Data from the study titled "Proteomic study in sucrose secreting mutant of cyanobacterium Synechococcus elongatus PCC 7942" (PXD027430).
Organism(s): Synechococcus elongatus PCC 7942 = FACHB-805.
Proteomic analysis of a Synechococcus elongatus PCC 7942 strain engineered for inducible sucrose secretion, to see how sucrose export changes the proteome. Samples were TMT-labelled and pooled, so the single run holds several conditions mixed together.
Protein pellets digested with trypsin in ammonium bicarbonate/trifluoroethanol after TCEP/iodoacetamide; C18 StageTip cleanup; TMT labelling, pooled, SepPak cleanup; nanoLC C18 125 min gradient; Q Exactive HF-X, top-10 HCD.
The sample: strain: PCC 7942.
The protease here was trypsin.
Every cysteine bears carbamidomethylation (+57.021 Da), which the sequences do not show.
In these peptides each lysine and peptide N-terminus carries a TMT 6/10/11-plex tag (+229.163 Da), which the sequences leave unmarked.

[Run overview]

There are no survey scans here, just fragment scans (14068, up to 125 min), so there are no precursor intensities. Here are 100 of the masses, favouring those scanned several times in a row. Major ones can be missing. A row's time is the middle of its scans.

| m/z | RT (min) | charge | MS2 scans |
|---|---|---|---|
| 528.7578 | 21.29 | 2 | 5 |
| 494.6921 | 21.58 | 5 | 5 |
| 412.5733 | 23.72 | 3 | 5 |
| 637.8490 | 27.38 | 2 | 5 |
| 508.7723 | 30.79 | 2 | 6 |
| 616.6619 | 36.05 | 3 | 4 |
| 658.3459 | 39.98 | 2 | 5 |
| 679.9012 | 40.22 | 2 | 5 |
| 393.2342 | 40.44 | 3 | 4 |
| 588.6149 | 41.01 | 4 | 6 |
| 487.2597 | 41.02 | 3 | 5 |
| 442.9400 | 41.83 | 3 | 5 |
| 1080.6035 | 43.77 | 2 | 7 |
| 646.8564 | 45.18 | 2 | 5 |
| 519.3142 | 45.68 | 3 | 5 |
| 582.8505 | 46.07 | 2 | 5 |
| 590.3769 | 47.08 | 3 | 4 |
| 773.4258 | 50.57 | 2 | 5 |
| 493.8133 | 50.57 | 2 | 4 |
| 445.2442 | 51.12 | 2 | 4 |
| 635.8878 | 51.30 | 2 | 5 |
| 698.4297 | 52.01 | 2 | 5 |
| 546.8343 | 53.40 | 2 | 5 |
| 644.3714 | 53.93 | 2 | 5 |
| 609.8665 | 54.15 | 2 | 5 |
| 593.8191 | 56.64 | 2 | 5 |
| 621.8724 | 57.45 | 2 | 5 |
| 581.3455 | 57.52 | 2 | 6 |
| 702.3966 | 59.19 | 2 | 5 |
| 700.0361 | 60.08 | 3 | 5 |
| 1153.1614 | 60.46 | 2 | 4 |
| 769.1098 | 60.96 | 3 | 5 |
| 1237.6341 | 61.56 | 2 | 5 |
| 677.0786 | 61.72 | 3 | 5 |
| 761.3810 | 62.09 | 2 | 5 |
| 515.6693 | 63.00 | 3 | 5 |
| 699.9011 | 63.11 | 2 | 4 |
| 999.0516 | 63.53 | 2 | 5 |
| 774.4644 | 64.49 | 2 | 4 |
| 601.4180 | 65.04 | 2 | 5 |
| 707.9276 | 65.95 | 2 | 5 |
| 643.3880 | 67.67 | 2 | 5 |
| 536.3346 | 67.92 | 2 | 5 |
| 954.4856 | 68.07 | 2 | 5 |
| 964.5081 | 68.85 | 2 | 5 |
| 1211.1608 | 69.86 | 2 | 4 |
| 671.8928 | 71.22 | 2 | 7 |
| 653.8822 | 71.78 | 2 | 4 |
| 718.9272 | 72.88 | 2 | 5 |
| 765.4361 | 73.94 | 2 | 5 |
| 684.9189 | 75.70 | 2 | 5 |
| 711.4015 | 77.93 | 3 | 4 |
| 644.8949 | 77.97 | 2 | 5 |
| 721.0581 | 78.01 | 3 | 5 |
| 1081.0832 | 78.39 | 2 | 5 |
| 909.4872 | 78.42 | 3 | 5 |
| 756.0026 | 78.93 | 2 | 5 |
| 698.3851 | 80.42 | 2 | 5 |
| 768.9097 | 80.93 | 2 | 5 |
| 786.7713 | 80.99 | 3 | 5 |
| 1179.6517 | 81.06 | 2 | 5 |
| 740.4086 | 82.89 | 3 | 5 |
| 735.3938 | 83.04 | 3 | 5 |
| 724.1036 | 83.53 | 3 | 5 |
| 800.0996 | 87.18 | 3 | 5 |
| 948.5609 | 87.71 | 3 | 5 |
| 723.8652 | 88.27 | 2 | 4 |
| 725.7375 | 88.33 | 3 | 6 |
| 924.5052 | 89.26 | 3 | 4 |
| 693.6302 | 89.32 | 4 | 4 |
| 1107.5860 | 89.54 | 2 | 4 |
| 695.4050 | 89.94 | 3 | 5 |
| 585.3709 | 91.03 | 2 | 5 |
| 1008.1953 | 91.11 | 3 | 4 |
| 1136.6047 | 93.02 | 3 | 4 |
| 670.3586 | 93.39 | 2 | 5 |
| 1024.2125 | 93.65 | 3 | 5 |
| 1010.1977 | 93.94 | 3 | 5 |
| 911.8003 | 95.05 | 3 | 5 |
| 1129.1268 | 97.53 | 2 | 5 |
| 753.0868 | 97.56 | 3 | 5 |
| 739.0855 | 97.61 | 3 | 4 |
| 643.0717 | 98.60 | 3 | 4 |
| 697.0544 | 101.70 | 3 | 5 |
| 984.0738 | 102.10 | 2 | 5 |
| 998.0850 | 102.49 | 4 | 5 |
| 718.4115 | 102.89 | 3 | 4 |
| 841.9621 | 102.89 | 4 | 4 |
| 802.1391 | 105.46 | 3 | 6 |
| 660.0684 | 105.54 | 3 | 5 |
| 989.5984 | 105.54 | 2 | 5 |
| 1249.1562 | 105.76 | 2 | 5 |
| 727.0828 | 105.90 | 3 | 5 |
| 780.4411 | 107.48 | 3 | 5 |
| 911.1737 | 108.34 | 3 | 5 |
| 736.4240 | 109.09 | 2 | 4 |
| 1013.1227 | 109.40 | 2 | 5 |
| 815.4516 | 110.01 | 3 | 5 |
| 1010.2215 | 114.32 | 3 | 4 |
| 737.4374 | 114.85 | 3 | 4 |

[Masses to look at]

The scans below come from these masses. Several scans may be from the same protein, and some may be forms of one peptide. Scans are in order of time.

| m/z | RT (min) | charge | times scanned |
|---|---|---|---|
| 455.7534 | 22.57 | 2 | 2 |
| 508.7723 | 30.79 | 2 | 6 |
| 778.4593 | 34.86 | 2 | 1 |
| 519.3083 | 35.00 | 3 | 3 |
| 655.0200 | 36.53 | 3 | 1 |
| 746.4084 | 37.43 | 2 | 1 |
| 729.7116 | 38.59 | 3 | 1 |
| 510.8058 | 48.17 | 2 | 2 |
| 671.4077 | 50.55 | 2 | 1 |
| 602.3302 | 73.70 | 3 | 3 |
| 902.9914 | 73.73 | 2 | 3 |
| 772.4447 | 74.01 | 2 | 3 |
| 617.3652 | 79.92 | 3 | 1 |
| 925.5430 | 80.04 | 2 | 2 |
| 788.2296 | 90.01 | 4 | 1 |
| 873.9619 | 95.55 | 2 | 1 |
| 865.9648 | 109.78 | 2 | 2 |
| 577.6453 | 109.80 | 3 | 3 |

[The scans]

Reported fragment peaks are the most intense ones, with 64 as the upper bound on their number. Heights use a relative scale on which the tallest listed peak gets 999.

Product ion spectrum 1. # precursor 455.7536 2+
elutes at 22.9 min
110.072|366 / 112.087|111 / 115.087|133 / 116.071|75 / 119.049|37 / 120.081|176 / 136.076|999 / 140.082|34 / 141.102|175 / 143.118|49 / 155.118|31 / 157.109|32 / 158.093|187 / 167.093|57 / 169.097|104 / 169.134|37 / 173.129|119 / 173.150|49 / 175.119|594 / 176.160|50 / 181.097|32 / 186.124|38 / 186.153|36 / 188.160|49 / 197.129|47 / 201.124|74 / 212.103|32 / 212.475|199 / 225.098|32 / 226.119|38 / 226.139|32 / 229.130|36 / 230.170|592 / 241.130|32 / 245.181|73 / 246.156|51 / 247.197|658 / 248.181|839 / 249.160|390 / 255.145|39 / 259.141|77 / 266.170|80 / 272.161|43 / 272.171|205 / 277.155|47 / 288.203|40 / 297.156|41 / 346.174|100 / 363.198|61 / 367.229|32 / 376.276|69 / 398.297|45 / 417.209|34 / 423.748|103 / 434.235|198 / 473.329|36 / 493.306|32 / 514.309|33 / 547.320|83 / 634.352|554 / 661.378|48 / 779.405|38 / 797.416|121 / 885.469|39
Sequences that fit: no reliable match

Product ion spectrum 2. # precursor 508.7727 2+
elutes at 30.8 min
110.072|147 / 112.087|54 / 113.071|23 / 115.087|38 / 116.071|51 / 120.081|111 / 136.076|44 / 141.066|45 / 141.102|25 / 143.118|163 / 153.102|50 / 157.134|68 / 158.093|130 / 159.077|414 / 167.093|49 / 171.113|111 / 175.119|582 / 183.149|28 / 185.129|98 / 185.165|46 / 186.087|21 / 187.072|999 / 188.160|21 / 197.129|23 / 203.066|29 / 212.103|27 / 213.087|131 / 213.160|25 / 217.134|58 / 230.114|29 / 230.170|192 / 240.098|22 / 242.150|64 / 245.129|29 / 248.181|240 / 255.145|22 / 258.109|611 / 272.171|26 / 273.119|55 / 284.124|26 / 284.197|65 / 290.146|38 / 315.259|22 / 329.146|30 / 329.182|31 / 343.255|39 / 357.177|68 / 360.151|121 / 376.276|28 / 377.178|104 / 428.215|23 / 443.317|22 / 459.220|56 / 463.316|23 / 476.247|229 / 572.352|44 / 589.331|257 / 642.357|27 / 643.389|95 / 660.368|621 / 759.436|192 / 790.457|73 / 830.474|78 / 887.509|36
Sequences that fit: unidentified

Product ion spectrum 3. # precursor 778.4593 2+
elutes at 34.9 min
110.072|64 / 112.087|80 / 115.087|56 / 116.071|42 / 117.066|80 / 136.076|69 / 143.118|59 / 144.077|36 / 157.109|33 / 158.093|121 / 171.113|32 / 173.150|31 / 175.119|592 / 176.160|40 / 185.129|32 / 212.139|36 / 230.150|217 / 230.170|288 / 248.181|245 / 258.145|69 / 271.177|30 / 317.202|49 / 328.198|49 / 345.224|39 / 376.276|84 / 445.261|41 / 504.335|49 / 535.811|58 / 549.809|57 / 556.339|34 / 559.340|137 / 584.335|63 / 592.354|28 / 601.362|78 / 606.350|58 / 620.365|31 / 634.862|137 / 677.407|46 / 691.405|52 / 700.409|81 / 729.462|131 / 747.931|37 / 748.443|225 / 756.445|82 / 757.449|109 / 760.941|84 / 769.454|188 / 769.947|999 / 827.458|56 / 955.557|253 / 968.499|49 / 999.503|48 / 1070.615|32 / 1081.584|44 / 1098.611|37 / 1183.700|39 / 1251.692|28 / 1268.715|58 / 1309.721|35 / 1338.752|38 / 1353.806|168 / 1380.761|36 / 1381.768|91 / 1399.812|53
Sequences that fit:
#1 SQRPETGLLGLR (prob. 0.99)
Protein: 3-isopropylmalate dehydrogenase (leuB, Q31N34)
Matched peaks: 769.947 is prec-NH3²⁺, 175.119 is y1, 230.170 is tag ion, 955.557 is y9, 769.454 is prec-H2O²⁺, 634.862 is b10²⁺, 729.462 is y7, 158.093 is y1-NH3, 112.087 is imm R-NH3, 601.362 is b3, 584.335 is b3-NH3, 143.118 is GL-CO internal, 1268.715 is b10, 606.350 is b9²⁺, 549.809 is b8²⁺, 827.458 is b5, 691.405 is b11²⁺, 317.202 is b1, 328.198 is y3-NH3, 968.499 is b7-NH3, 1081.584 is b8-NH3, 445.261 is b2, 345.224 is y3, 1098.611 is b8, 157.109 is y1-H2O, 1070.615 is a8, 171.113 is GL internal, 620.365 is y11²⁺, 271.177 is y2-NH3, 1251.692 is b10-NH3

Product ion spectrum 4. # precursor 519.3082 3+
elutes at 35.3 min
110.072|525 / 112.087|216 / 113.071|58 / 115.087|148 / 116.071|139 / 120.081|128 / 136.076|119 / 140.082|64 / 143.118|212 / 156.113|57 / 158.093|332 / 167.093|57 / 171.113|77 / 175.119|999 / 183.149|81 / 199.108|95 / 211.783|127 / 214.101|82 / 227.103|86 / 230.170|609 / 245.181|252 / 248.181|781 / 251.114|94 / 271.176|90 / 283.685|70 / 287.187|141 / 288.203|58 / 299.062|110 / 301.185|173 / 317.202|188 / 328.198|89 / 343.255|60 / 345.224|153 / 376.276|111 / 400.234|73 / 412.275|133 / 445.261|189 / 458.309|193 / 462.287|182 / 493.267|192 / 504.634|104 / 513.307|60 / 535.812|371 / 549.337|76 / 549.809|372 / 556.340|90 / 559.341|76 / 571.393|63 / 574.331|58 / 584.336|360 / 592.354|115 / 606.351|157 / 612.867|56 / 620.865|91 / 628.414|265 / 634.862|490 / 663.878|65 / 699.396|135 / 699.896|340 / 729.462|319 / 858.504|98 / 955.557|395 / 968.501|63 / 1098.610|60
The same neutral mass as scan 3, at another charge and at about the same time. Shared peaks include scan 3's b8, b8²⁺, b9²⁺, b10²⁺, y1, y3, y7 and y9.
Sequences that fit:
#1 SQRPETGLLGLR (prob. 0.99)
Protein: 3-isopropylmalate dehydrogenase (leuB, Q31N34)
Matched peaks: 175.119 is y1, 230.170 is tag ion, 634.862 is b10²⁺, 955.557 is y9, 549.809 is b8²⁺, 584.336 is b3-NH3, 158.093 is y1-NH3, 729.462 is y7, 628.414 is y6, 112.087 is imm R-NH3, 143.118 is GL-CO internal, 458.309 is y4, 493.267 is b7²⁺, 445.261 is b2, 317.202 is b1, 301.185 is b3²⁺, 606.351 is b9²⁺, 345.224 is y3, 858.504 is y8, 199.108 is PE-CO internal, 271.176 is y2-NH3, 328.198 is y3-NH3, 227.103 is PE internal, 171.113 is GL internal, 968.501 is b7-NH3, 571.393 is y5, 1098.610 is b8, 513.307 is prec-H2O³⁺, 288.203 is y2

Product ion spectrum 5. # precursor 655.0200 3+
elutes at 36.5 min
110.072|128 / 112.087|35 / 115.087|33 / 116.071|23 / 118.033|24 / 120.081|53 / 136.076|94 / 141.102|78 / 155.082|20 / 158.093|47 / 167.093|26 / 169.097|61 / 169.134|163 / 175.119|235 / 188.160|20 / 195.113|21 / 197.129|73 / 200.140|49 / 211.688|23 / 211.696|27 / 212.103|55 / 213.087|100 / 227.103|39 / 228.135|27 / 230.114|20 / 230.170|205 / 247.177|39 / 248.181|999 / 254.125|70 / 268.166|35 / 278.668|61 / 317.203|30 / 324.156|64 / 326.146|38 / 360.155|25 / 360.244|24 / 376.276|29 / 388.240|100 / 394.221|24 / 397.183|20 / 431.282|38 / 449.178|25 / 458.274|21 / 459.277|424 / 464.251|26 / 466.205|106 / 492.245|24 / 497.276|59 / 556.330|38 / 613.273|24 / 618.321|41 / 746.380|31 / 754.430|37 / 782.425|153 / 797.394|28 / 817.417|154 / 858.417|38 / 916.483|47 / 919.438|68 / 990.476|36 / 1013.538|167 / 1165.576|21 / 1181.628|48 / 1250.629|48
Sequences that fit:
#1 SAAPPEPAPVAQTQVDR (prob. 0.99)
Protein: ABC-transporter membrane fusion protein (Synpcc7942_1224, Q31NW5)
Matched peaks: 459.277 is b3, 175.119 is y1, 230.170 is tag ion, 1013.538 is y9, 817.417 is y7, 782.425 is b6, 388.240 is b2, 324.156 is PPE internal, 497.276 is PVAQT internal, 1181.628 is y11, 158.093 is y1-NH3, 916.483 is y8, 618.321 is y5, 556.330 is b4, 431.282 is a3, 754.430 is a6, 112.087 is imm R-NH3, 268.166 is APV internal, 746.380 is y6, 317.203 is b1, 492.245 is PPEPA internal, 360.244 is a2, 195.113 is y3²⁺

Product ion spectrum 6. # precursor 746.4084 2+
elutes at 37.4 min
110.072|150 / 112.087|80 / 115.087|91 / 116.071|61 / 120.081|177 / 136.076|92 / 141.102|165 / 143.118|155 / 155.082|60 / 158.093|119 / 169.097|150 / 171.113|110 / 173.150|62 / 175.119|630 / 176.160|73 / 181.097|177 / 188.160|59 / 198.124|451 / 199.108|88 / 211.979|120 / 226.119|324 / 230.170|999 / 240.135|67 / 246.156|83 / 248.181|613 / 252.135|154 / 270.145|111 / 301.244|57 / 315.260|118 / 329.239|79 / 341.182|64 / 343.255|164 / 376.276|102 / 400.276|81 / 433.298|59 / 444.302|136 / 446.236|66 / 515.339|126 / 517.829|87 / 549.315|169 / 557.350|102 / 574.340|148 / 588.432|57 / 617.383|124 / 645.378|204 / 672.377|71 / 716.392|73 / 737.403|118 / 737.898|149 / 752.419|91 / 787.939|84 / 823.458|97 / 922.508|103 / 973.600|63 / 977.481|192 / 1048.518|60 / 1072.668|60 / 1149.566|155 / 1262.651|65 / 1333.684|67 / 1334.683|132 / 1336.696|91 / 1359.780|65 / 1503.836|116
Sequences that fit:
#1 LTAPQSGFSQAR (prob. 0.90)
Protein: ABC-transporter membrane fusion protein (Synpcc7942_1224, Q31NW5)
Matched peaks: 230.170 is tag ion, 175.119 is y1, 977.481 is y9, 120.081 is imm F, 343.255 is b1, 1149.566 is y11, 252.135 is TAP-H2O internal, 737.898 is prec-NH3²⁺, 444.302 is b2, 515.339 is b3, 158.093 is y1-NH3, 737.403 is prec-H2O²⁺, 315.260 is a1, 270.145 is TAP internal, 246.156 is y2, 112.087 is imm R-NH3, 1048.518 is y10

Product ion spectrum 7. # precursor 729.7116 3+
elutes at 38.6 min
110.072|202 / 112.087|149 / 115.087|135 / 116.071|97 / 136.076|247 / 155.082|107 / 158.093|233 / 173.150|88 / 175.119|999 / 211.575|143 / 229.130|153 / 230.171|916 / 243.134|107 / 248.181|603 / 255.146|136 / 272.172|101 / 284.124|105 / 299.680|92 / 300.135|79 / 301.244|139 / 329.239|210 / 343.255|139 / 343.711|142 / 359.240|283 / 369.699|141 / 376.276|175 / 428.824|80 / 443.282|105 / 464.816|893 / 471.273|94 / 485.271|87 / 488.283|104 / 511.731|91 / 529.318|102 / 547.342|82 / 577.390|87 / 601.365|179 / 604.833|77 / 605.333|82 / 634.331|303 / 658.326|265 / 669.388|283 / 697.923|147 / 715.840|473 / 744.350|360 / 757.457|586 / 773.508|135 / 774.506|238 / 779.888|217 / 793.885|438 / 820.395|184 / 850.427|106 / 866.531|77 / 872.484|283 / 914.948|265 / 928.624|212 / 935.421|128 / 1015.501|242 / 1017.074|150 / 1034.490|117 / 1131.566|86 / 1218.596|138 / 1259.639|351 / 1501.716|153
Sequences that fit:
#1 VNSRPGESGSDDGVIELAR (prob. 0.99)
Protein: ABC-transporter membrane fusion protein (Synpcc7942_1224, Q31NW5)
Matched peaks: 175.119 is y1, 230.171 is tag ion, 757.457 is y7, 715.840 is b12²⁺, 793.885 is b14²⁺, 744.350 is b13²⁺, 359.240 is y3, 872.484 is y8, 669.388 is b4-NH3, 914.948 is b16²⁺, 658.326 is b11²⁺, 158.093 is y1-NH3, 329.239 is b1, 601.365 is y5, 229.130 is y2-NH3, 1501.716 is y15, 112.087 is imm R-NH3, 343.711 is b4²⁺, 301.244 is a1, 1218.596 is y12, 155.082 is PG internal, 243.134 is IE internal, 850.427 is b15²⁺, 443.282 is b2, 284.124 is PGE internal, 488.283 is y4, 485.271 is b7²⁺, 1131.566 is y11

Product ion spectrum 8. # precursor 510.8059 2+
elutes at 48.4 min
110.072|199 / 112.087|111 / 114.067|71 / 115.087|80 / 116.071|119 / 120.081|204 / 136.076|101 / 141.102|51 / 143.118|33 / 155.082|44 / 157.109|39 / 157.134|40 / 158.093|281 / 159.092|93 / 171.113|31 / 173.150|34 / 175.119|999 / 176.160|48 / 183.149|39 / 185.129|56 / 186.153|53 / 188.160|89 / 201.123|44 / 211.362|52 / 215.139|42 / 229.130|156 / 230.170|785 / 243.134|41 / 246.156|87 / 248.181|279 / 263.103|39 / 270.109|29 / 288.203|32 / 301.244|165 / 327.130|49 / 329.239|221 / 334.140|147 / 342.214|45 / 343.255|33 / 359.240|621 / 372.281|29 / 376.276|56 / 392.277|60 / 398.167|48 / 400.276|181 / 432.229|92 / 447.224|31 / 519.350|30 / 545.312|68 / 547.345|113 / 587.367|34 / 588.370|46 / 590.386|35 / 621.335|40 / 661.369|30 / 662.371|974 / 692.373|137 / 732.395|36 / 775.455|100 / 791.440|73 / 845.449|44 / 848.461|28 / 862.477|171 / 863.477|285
Sequences that fit:
#1 VAFDIAR (prob. 0.99)
Protein: 3-isopropylmalate dehydrogenase (leuB, Q31N34)
Matched peaks: 175.119 is y1, 662.371 is b4, 230.170 is tag ion, 359.240 is y3, 158.093 is y1-NH3, 329.239 is b1, 120.081 is imm F, 400.276 is b2, 301.244 is a1, 229.130 is y2-NH3, 334.140 is AFD internal, 692.373 is y6, 547.345 is b3, 112.087 is imm R-NH3, 775.455 is b5, 246.156 is y2, 185.129 is IA internal, 342.214 is y3-NH3, 157.134 is IA-CO internal, 621.335 is y5, 157.109 is y1-H2O, 263.103 is FD internal, 447.224 is AFDI internal, 519.350 is a3, 372.281 is a2

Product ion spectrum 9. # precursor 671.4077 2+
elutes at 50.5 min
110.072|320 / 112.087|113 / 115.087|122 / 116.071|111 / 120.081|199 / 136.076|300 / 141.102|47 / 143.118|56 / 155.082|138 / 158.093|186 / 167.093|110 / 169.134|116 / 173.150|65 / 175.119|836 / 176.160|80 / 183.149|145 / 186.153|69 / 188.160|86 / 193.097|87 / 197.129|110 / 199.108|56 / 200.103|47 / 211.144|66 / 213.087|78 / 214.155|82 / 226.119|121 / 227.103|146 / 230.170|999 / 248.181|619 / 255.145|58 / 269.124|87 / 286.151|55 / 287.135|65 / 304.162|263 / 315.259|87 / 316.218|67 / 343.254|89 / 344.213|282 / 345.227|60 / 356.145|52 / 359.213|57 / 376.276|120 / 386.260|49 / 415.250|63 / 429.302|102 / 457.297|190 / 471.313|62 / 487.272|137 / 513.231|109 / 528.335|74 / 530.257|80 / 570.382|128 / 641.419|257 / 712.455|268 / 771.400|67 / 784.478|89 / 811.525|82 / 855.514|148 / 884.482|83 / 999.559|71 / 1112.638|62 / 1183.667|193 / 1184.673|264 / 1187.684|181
Sequences that fit:
#1 IQAELAIAQR (prob. 0.99)
Protein: ABC-transporter membrane fusion protein (Synpcc7942_1224, Q31NW5)
Matched peaks: 230.170 is tag ion, 175.119 is y1, 158.093 is y1-NH3, 855.514 is b6, 112.087 is imm R-NH3, 343.254 is b1, 784.478 is b5, 315.259 is a1, 999.559 is y9, 471.313 is b2, 286.151 is y2-NH3
Apparently also in the isolation window: NILAAVPEER, charge 2, m/z 670.89; its peaks: 304.162 is y2, 457.297 is b2, 530.257 is y4, 570.382 is b3, 641.419 is b4, 712.455 is b5, 771.400 is y7, 811.525 is b6, 884.482 is y8

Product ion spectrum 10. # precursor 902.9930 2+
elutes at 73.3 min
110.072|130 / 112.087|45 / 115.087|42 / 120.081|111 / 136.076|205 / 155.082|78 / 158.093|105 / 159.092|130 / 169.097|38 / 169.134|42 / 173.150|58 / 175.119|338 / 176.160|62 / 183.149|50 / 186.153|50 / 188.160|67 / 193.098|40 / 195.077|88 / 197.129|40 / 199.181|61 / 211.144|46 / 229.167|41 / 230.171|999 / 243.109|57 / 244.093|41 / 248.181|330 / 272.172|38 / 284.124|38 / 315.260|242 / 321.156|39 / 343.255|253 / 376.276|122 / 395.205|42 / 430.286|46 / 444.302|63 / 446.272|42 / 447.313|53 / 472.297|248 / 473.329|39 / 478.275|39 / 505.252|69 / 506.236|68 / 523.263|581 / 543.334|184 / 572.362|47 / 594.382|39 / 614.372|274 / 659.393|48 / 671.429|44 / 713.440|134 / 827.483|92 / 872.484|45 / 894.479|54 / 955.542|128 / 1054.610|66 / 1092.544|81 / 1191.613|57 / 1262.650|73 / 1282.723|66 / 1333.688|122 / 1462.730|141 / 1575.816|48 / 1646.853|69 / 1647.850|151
Sequences that fit:
#1 IEAAVNQVLDQGYR (prob. 0.99)
Protein: 3-isopropylmalate dehydrogenase (leuB, Q31N34)
Matched peaks: 230.171 is tag ion, 523.263 is y4, 175.119 is y1, 614.372 is b4, 343.255 is b1, 472.297 is b2, 315.260 is a1, 136.076 is imm Y, 543.334 is b3, 1462.730 is y13, 713.440 is b5, 955.542 is b7, 1333.688 is y12, 158.093 is y1-NH3, 827.483 is b6, 1092.544 is y9, 1262.650 is y11, 505.252 is y4-H2O, 506.236 is y4-NH3, 1054.610 is b8, 1282.723 is b10, 444.302 is a2, 1191.613 is y10, 243.109 is NQ internal, 894.479 is prec-NH3²⁺, 112.087 is imm R-NH3, 395.205 is y3, 244.093 is DQ internal, 321.156 is y2-NH3

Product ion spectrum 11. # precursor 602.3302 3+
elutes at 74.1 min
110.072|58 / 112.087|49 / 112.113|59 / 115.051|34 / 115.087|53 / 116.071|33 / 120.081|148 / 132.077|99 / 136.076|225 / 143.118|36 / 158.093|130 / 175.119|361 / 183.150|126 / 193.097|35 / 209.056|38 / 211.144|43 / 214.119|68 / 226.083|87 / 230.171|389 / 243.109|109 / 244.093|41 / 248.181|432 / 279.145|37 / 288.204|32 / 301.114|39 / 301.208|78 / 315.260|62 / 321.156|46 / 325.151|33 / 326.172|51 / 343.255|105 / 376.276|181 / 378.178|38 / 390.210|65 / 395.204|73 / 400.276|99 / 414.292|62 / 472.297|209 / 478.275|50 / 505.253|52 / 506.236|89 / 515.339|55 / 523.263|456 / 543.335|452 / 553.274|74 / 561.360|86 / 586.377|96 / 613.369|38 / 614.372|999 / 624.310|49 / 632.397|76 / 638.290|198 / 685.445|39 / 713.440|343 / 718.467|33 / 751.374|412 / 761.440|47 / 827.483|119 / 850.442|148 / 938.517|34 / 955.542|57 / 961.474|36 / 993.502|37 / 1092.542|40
Same neutral mass as scan 10, at another charge. The peaks in common include that scan's b4, b5, b6, b7, y1, y3, y4 and y9.
Sequences that fit:
#1 IEAAVNQVLDQGYR (prob. 0.99)
Protein: 3-isopropylmalate dehydrogenase (leuB, Q31N34)
Matched peaks: 614.372 is b4, 523.263 is y4, 543.335 is b3, 751.374 is y6, 230.171 is tag ion, 175.119 is y1, 713.440 is b5, 136.076 is imm Y, 472.297 is b2, 638.290 is y5, 850.442 is y7, 158.093 is y1-NH3, 827.483 is b6, 243.109 is NQ internal, 343.255 is b1, 586.377 is a4, 506.236 is y4-NH3, 395.204 is y3, 214.119 is VN internal, 315.260 is a1, 955.542 is b7, 515.339 is a3, 505.253 is y4-H2O, 112.087 is imm R-NH3, 321.156 is y2-NH3, 244.093 is DQ internal, 1092.542 is y9, 301.114 is DQG internal, 685.445 is a5, 378.178 is y3-NH3, 961.474 is y8-NH3, 938.517 is b7-NH3

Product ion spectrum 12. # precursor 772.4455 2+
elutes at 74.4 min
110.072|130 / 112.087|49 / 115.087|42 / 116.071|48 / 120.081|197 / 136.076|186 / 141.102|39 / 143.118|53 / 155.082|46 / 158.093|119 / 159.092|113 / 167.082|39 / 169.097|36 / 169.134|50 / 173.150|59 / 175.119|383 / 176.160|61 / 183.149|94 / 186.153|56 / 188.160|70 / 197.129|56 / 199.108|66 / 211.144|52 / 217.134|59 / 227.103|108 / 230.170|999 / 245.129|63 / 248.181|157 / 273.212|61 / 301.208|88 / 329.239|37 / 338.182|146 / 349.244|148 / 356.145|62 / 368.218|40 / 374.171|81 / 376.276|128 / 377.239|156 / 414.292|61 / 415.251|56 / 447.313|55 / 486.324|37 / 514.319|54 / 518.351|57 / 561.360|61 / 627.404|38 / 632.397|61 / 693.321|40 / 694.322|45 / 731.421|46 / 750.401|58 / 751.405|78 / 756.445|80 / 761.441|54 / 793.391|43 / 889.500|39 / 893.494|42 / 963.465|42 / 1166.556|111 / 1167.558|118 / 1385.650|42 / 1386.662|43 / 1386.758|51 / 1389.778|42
Sequences that fit:
#1 ANVLEVSQLWR (prob. 0.99)
Protein: 3-isopropylmalate dehydrogenase (leuB, Q31N34)
Matched peaks: 230.170 is tag ion, 175.119 is y1, 158.093 is y1-NH3, 159.092 is imm W, 301.208 is b1, 756.445 is b5, 273.212 is a1, 415.251 is b2, 514.319 is b3, 112.087 is imm R-NH3, 627.404 is b4, 486.324 is a3

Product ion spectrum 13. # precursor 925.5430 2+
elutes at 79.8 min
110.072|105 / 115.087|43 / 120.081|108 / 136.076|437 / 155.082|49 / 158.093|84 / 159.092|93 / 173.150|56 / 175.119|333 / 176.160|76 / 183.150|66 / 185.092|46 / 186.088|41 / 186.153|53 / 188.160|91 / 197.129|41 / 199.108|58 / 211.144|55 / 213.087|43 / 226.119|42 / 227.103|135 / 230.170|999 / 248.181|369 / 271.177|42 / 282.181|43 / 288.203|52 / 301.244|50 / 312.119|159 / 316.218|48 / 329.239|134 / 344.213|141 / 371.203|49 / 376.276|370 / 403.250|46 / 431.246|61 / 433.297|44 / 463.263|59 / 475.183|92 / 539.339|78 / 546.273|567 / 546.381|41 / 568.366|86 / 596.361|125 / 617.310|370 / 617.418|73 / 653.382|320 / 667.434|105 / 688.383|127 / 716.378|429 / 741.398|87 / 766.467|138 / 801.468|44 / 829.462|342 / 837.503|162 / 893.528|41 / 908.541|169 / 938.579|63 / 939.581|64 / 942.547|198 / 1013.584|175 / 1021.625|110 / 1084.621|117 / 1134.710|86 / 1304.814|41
Sequences that fit:
#1 NSDAVLLAAIGGYK (prob. 0.99)
Protein: 3-isopropylmalate dehydrogenase (leuB, Q31N34)
Matched peaks: 230.170 is tag ion, 546.273 is b3, 136.076 is imm Y, 716.378 is b5, 617.310 is b4, 376.276 is y1, 829.462 is b6, 653.382 is y4, 942.547 is b7, 1013.584 is b8, 908.541 is y7, 837.503 is y6, 344.213 is b1, 766.467 is y5, 688.383 is a5, 596.361 is y3, 1084.621 is b9, 1021.625 is y8, 1134.710 is y9, 539.339 is y2, 431.246 is b2, 316.218 is a1, 403.250 is a2, 801.468 is a6, 1304.814 is y11

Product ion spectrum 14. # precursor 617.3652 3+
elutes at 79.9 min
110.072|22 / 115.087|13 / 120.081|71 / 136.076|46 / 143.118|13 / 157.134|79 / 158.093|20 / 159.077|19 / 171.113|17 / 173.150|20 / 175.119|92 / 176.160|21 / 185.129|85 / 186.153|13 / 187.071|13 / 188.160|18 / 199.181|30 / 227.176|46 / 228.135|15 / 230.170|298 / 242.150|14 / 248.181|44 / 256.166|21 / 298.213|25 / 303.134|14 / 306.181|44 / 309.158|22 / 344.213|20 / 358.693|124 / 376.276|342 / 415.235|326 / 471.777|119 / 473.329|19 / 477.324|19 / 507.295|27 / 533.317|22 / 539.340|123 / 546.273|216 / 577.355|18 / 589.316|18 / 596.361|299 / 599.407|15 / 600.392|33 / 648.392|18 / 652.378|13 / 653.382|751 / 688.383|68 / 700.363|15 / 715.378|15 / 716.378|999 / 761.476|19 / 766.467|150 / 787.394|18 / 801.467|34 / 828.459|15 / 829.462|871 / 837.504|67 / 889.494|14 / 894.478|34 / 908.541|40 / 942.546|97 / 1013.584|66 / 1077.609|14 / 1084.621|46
Same neutral mass as scan 13, at another charge and at about the same time. Shared peaks include that scan's b9, y1, y2, y3, y4, y5, y6 and y7.
Sequences that fit:
#1 NSDAVLLAAIGGYK (prob. 0.99)
Protein: 3-isopropylmalate dehydrogenase (leuB, Q31N34)
Matched peaks: 716.378 is b5, 829.462 is b6, 653.382 is y4, 376.276 is y1, 596.361 is y3, 230.170 is tag ion, 546.273 is b3, 766.467 is y5, 539.340 is y2, 942.546 is b7, 185.129 is LA internal, 157.134 is LA-CO internal, 688.383 is a5, 837.504 is y6, 1013.584 is b8, 227.176 is LL internal, 136.076 is imm Y, 1084.621 is b9, 908.541 is y7, 801.467 is a6, 199.181 is LL-CO internal, 298.213 is LLA internal, 256.166 is LAA internal, 344.213 is b1, 159.077 is DA-CO internal, 171.113 is AV internal, 228.135 is IGG internal, 242.150 is AIG internal, 143.118 is AV-CO internal, 187.071 is DA internal

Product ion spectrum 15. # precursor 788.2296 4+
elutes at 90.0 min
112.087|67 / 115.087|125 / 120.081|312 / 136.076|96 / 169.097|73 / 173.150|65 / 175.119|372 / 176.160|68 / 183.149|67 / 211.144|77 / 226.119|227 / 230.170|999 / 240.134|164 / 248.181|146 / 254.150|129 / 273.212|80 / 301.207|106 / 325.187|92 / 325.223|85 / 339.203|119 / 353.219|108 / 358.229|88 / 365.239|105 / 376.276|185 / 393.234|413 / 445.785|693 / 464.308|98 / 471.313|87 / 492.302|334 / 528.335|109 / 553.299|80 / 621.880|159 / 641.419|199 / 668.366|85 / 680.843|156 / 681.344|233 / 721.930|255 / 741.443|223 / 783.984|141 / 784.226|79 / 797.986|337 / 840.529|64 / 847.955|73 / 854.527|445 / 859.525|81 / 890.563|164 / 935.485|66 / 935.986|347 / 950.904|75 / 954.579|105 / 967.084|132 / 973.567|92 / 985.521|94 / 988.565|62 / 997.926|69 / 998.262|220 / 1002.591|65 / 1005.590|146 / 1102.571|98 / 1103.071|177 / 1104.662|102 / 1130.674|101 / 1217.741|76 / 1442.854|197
Sequences that fit:
#1 AGLGLFANLRPAAILPQLVDASSLKR (prob. 0.99)
Protein: 3-isopropylmalate dehydrogenase (leuB, Q31N34)
Matched peaks: 230.170 is tag ion, 445.785 is y6²⁺, 854.527 is b15²⁺, 175.119 is y1, 797.986 is b14²⁺, 120.081 is imm F, 721.930 is y11²⁺, 226.119 is PQ internal, 741.443 is b13²⁺, 641.419 is b5, 1442.854 is y11, 240.134 is PAA internal, 890.563 is y6, 621.880 is b10²⁺, 1005.590 is y7, 967.084 is b17²⁺, 339.203 is LPQ internal, 528.335 is b4, 353.219 is PAAI internal, 301.207 is b1, 954.579 is y16²⁺, 1104.662 is y8, 1130.674 is b20²⁺, 973.567 is b8, 358.229 is b2, 471.313 is b3, 859.525 is b7, 273.212 is a1, 553.299 is PQLVD internal, 211.144 is LP internal, 1217.741 is y9, 169.097 is PA internal, 183.149 is LP-CO internal, 112.087 is imm R-NH3, 988.565 is y7-NH3

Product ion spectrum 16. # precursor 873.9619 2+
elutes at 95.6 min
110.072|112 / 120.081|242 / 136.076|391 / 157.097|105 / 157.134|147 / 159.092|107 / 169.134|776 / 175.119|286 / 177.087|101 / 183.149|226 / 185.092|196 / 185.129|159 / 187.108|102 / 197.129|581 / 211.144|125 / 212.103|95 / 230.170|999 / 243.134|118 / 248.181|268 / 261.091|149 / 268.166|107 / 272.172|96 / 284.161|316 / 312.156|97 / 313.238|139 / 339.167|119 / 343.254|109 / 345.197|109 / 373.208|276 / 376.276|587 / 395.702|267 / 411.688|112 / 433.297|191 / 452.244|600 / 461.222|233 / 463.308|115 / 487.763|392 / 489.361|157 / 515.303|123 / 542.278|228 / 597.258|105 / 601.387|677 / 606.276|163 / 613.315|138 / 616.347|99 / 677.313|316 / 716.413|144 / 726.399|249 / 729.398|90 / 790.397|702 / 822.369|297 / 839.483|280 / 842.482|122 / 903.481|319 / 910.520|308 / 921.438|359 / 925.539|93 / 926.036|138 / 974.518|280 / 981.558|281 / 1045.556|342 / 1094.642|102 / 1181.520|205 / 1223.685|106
Sequences that fit:
#1 GM[+15.9949]GDALLAALESPVSA (prob. 0.99)
Protein: 3-isopropylmalate dehydrogenase (leuB, Q31N34)
Matched peaks: 230.170 is tag ion, 790.397 is b6, 1045.556 is b9, 903.481 is b7, 677.313 is b5, 910.520 is b8-CH4SO, 981.558 is b9-CH4SO, 974.518 is b8, 839.483 is b7-CH4SO, 373.208 is y4, 726.399 is b6-CH4SO, 542.278 is b4-CH4SO, 606.276 is b4, 613.315 is b5-CH4SO, 1223.685 is b11-CH4SO, 1094.642 is b10-CH4SO, 177.087 is y2

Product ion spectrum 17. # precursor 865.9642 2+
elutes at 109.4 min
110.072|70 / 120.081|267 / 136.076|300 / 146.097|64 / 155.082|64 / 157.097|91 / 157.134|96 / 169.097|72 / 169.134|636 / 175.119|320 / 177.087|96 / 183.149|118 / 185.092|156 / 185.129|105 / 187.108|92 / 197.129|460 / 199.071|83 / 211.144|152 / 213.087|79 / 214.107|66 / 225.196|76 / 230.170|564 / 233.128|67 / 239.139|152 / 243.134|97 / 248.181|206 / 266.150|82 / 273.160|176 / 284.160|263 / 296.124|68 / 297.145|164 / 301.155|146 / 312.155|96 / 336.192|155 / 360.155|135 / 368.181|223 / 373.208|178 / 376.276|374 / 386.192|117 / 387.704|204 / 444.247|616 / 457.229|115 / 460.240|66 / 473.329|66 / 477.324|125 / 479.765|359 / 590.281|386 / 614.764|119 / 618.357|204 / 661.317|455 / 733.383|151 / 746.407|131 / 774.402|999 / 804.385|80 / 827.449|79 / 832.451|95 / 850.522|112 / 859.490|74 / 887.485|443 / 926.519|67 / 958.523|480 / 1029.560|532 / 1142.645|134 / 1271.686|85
Against scan 16, this peptide measures about 16.00 Da lighter. The peaks in common include scan 16's y2 and y4. Moved by the same mass: that scan's b4 to 590.281, b5 to 661.317, b6 to 774.402, b7 to 887.485, b8 to 958.523.
Sequences that fit:
#1 GMGDALLAALESPVSA (prob. 0.99)
Protein: 3-isopropylmalate dehydrogenase (leuB, Q31N34)
Matched peaks: 774.402 is b6, 230.170 is tag ion, 1029.560 is b9, 958.523 is b8, 661.317 is b5, 887.485 is b7, 590.281 is b4, 284.160 is SPV internal, 373.208 is y4, 1142.645 is b10, 746.407 is a6, 177.087 is y2, 1271.686 is b11, 266.150 is SPV-H2O internal, 859.490 is a7, 460.240 is y5

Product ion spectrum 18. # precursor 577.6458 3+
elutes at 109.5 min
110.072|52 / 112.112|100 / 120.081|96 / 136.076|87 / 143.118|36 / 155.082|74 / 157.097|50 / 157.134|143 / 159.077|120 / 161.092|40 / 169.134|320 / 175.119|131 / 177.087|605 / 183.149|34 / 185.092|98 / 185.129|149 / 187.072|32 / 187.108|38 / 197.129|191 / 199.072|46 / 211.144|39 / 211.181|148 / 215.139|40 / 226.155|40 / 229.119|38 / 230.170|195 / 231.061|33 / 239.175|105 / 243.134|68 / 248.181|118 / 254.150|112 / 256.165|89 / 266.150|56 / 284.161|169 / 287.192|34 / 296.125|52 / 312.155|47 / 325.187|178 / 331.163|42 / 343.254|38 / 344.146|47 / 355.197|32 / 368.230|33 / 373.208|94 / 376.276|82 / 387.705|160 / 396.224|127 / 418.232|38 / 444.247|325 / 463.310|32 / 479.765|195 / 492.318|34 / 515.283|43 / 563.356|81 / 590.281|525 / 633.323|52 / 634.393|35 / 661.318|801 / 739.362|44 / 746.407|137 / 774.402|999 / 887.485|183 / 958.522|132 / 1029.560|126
Same neutral mass as scan 17, in a different charge state and at about the same time. Shared peaks include that scan's b4, b5, b6, b7, b8, b9, y2 and y4.
Sequences that fit:
#1 GMGDALLAALESPVSA (prob. 0.99)
Protein: 3-isopropylmalate dehydrogenase (leuB, Q31N34)
Matched peaks: 774.402 is b6, 661.318 is b5, 177.087 is y2, 590.281 is b4, 169.134 is PV-CO internal, 230.170 is tag ion, 197.129 is PV internal, 887.485 is b7, 284.161 is SPV internal, 185.129 is AL internal, 157.134 is AL-CO internal, 746.407 is a6, 958.522 is b8, 1029.560 is b9, 159.077 is y2-H2O, 185.092 is SP internal, 373.208 is y4, 256.165 is LAA internal, 243.134 is LE internal, 266.150 is SPV-H2O internal, 633.323 is a5, 157.097 is SP-CO internal, 215.139 is LE-CO internal, 418.232 is b2, 187.108 is VS internal, 287.192 is b1, 355.197 is y4-H2O, 187.072 is DA internal

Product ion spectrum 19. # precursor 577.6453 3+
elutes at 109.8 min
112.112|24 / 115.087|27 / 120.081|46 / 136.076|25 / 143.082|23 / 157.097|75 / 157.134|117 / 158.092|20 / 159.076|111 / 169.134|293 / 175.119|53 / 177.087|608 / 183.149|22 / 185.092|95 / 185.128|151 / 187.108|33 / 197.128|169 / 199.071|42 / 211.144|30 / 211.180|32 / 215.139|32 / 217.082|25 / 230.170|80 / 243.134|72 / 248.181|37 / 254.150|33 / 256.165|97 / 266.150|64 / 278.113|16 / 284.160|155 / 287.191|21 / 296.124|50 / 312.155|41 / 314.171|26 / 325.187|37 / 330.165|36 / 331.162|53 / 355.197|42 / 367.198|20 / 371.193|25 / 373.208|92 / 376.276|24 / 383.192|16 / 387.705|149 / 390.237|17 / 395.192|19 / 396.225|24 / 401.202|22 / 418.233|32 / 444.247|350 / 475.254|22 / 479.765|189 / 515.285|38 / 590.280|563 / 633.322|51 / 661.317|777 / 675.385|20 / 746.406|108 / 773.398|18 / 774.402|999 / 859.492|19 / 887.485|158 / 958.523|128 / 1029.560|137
The same neutral mass as scan 17, in a different charge state and at about the same time. The peaks in common include that scan's b4, b5, b6, b7, b8, b9, y2 and y4.
Sequences that fit:
#1 GMGDALLAALESPVSA (prob. 0.99)
Protein: 3-isopropylmalate dehydrogenase (leuB, Q31N34)
Matched peaks: 774.402 is b6, 661.317 is b5, 177.087 is y2, 590.280 is b4, 169.134 is PV-CO internal, 197.128 is PV internal, 887.485 is b7, 284.160 is SPV internal, 185.128 is AL internal, 1029.560 is b9, 958.523 is b8, 157.134 is AL-CO internal, 159.076 is y2-H2O, 746.406 is a6, 256.165 is LAA internal, 185.092 is SP internal, 373.208 is y4, 230.170 is tag ion, 157.097 is SP-CO internal, 243.134 is LE internal, 266.150 is SPV-H2O internal, 633.322 is a5, 199.071 is ES-H2O internal, 355.197 is y4-H2O, 312.155 is LES-H2O internal, 330.165 is LES internal, 187.108 is VS internal, 215.139 is LE-CO internal, 418.233 is b2, 115.087 is AA-CO internal, 314.171 is ALE internal, 217.082 is ES internal, 371.193 is SPVS internal, 143.082 is AA internal, 475.254 is b3, 401.202 is ALES internal, 287.191 is b1, 859.492 is a7, 773.398 is y8, 390.237 is a2

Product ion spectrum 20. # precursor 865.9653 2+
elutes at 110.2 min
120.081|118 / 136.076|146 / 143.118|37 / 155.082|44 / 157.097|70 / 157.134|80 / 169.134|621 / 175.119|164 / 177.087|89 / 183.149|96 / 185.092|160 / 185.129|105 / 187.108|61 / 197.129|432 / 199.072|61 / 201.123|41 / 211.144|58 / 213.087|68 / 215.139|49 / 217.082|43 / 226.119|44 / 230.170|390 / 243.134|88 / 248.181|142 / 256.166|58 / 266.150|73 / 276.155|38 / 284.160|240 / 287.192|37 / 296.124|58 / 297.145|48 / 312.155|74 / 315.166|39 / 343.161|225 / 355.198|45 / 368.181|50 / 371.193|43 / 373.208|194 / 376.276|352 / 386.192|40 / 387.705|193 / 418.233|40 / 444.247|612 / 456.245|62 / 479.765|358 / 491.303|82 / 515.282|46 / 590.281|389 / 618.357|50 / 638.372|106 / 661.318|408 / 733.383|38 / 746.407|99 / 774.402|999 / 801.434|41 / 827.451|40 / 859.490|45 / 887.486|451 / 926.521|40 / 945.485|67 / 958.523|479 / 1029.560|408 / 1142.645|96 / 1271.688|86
The same neutral mass as scan 18, in a different charge state. Recurring here: that scan's b4, b5, b6, b7, b8, b9, y2 and y4.
Sequences that fit:
#1 GMGDALLAALESPVSA (prob. 0.99)
Protein: 3-isopropylmalate dehydrogenase (leuB, Q31N34)
Matched peaks: 774.402 is b6, 958.523 is b8, 887.486 is b7, 661.318 is b5, 1029.560 is b9, 230.170 is tag ion, 590.281 is b4, 284.160 is SPV internal, 373.208 is y4, 746.407 is a6, 1142.645 is b10, 177.087 is y2, 1271.688 is b11, 266.150 is SPV-H2O internal, 256.166 is LAA internal, 859.490 is a7, 355.198 is y4-H2O, 371.193 is SPVS internal, 418.233 is b2, 276.155 is y3, 287.192 is b1

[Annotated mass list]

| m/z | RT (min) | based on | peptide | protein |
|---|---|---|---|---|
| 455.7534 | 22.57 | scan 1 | unlabelled | - |
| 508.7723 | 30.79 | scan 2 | unlabelled | - |
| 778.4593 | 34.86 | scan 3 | SQRPETGLLGLR | leuB |
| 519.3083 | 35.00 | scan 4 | SQRPETGLLGLR | leuB |
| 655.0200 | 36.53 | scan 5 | SAAPPEPAPVAQTQVDR | ABC-transporter membrane fusion protein (Q31NW5) |
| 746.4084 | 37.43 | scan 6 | LTAPQSGFSQAR | ABC-transporter membrane fusion protein (Q31NW5) |
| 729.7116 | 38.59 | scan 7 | VNSRPGESGSDDGVIELAR | ABC-transporter membrane fusion protein (Q31NW5) |
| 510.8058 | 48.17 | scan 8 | VAFDIAR | leuB |
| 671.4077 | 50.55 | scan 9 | IQAELAIAQR | ABC-transporter membrane fusion protein (Q31NW5) |
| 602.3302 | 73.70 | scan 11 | IEAAVNQVLDQGYR | leuB |
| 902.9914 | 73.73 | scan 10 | IEAAVNQVLDQGYR | leuB |
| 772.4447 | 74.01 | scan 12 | ANVLEVSQLWR | leuB |
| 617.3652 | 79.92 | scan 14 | NSDAVLLAAIGGYK | leuB |
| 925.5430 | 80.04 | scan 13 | NSDAVLLAAIGGYK | leuB |
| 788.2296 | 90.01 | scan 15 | AGLGLFANLRPAAILPQLVDASSLKR | leuB |
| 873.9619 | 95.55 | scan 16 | GM[+15.9949]GDALLAALESPVSA | leuB |
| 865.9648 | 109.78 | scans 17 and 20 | GMGDALLAALESPVSA | leuB |
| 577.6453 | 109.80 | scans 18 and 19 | GMGDALLAALESPVSA | leuB |

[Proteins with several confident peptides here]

- Scans 3, 4, 8, 10, 11, 12, 13, 14, 15, 16, 17, 18, 19 and 20: 7 peptides of 3-isopropylmalate dehydrogenase (leuB, Q31N34). These scans cover residues 67-80, 87-124, 177-183, 195-205, 321-334 and 350-365 of its 365 residues.
- Scans 5, 6, 7 and 9: 4 peptides of ABC-transporter membrane fusion protein (Synpcc7942_1224, Q31NW5). These scans cover residues 42-58, 75-86, 153-162 and 250-268 of its 366 residues.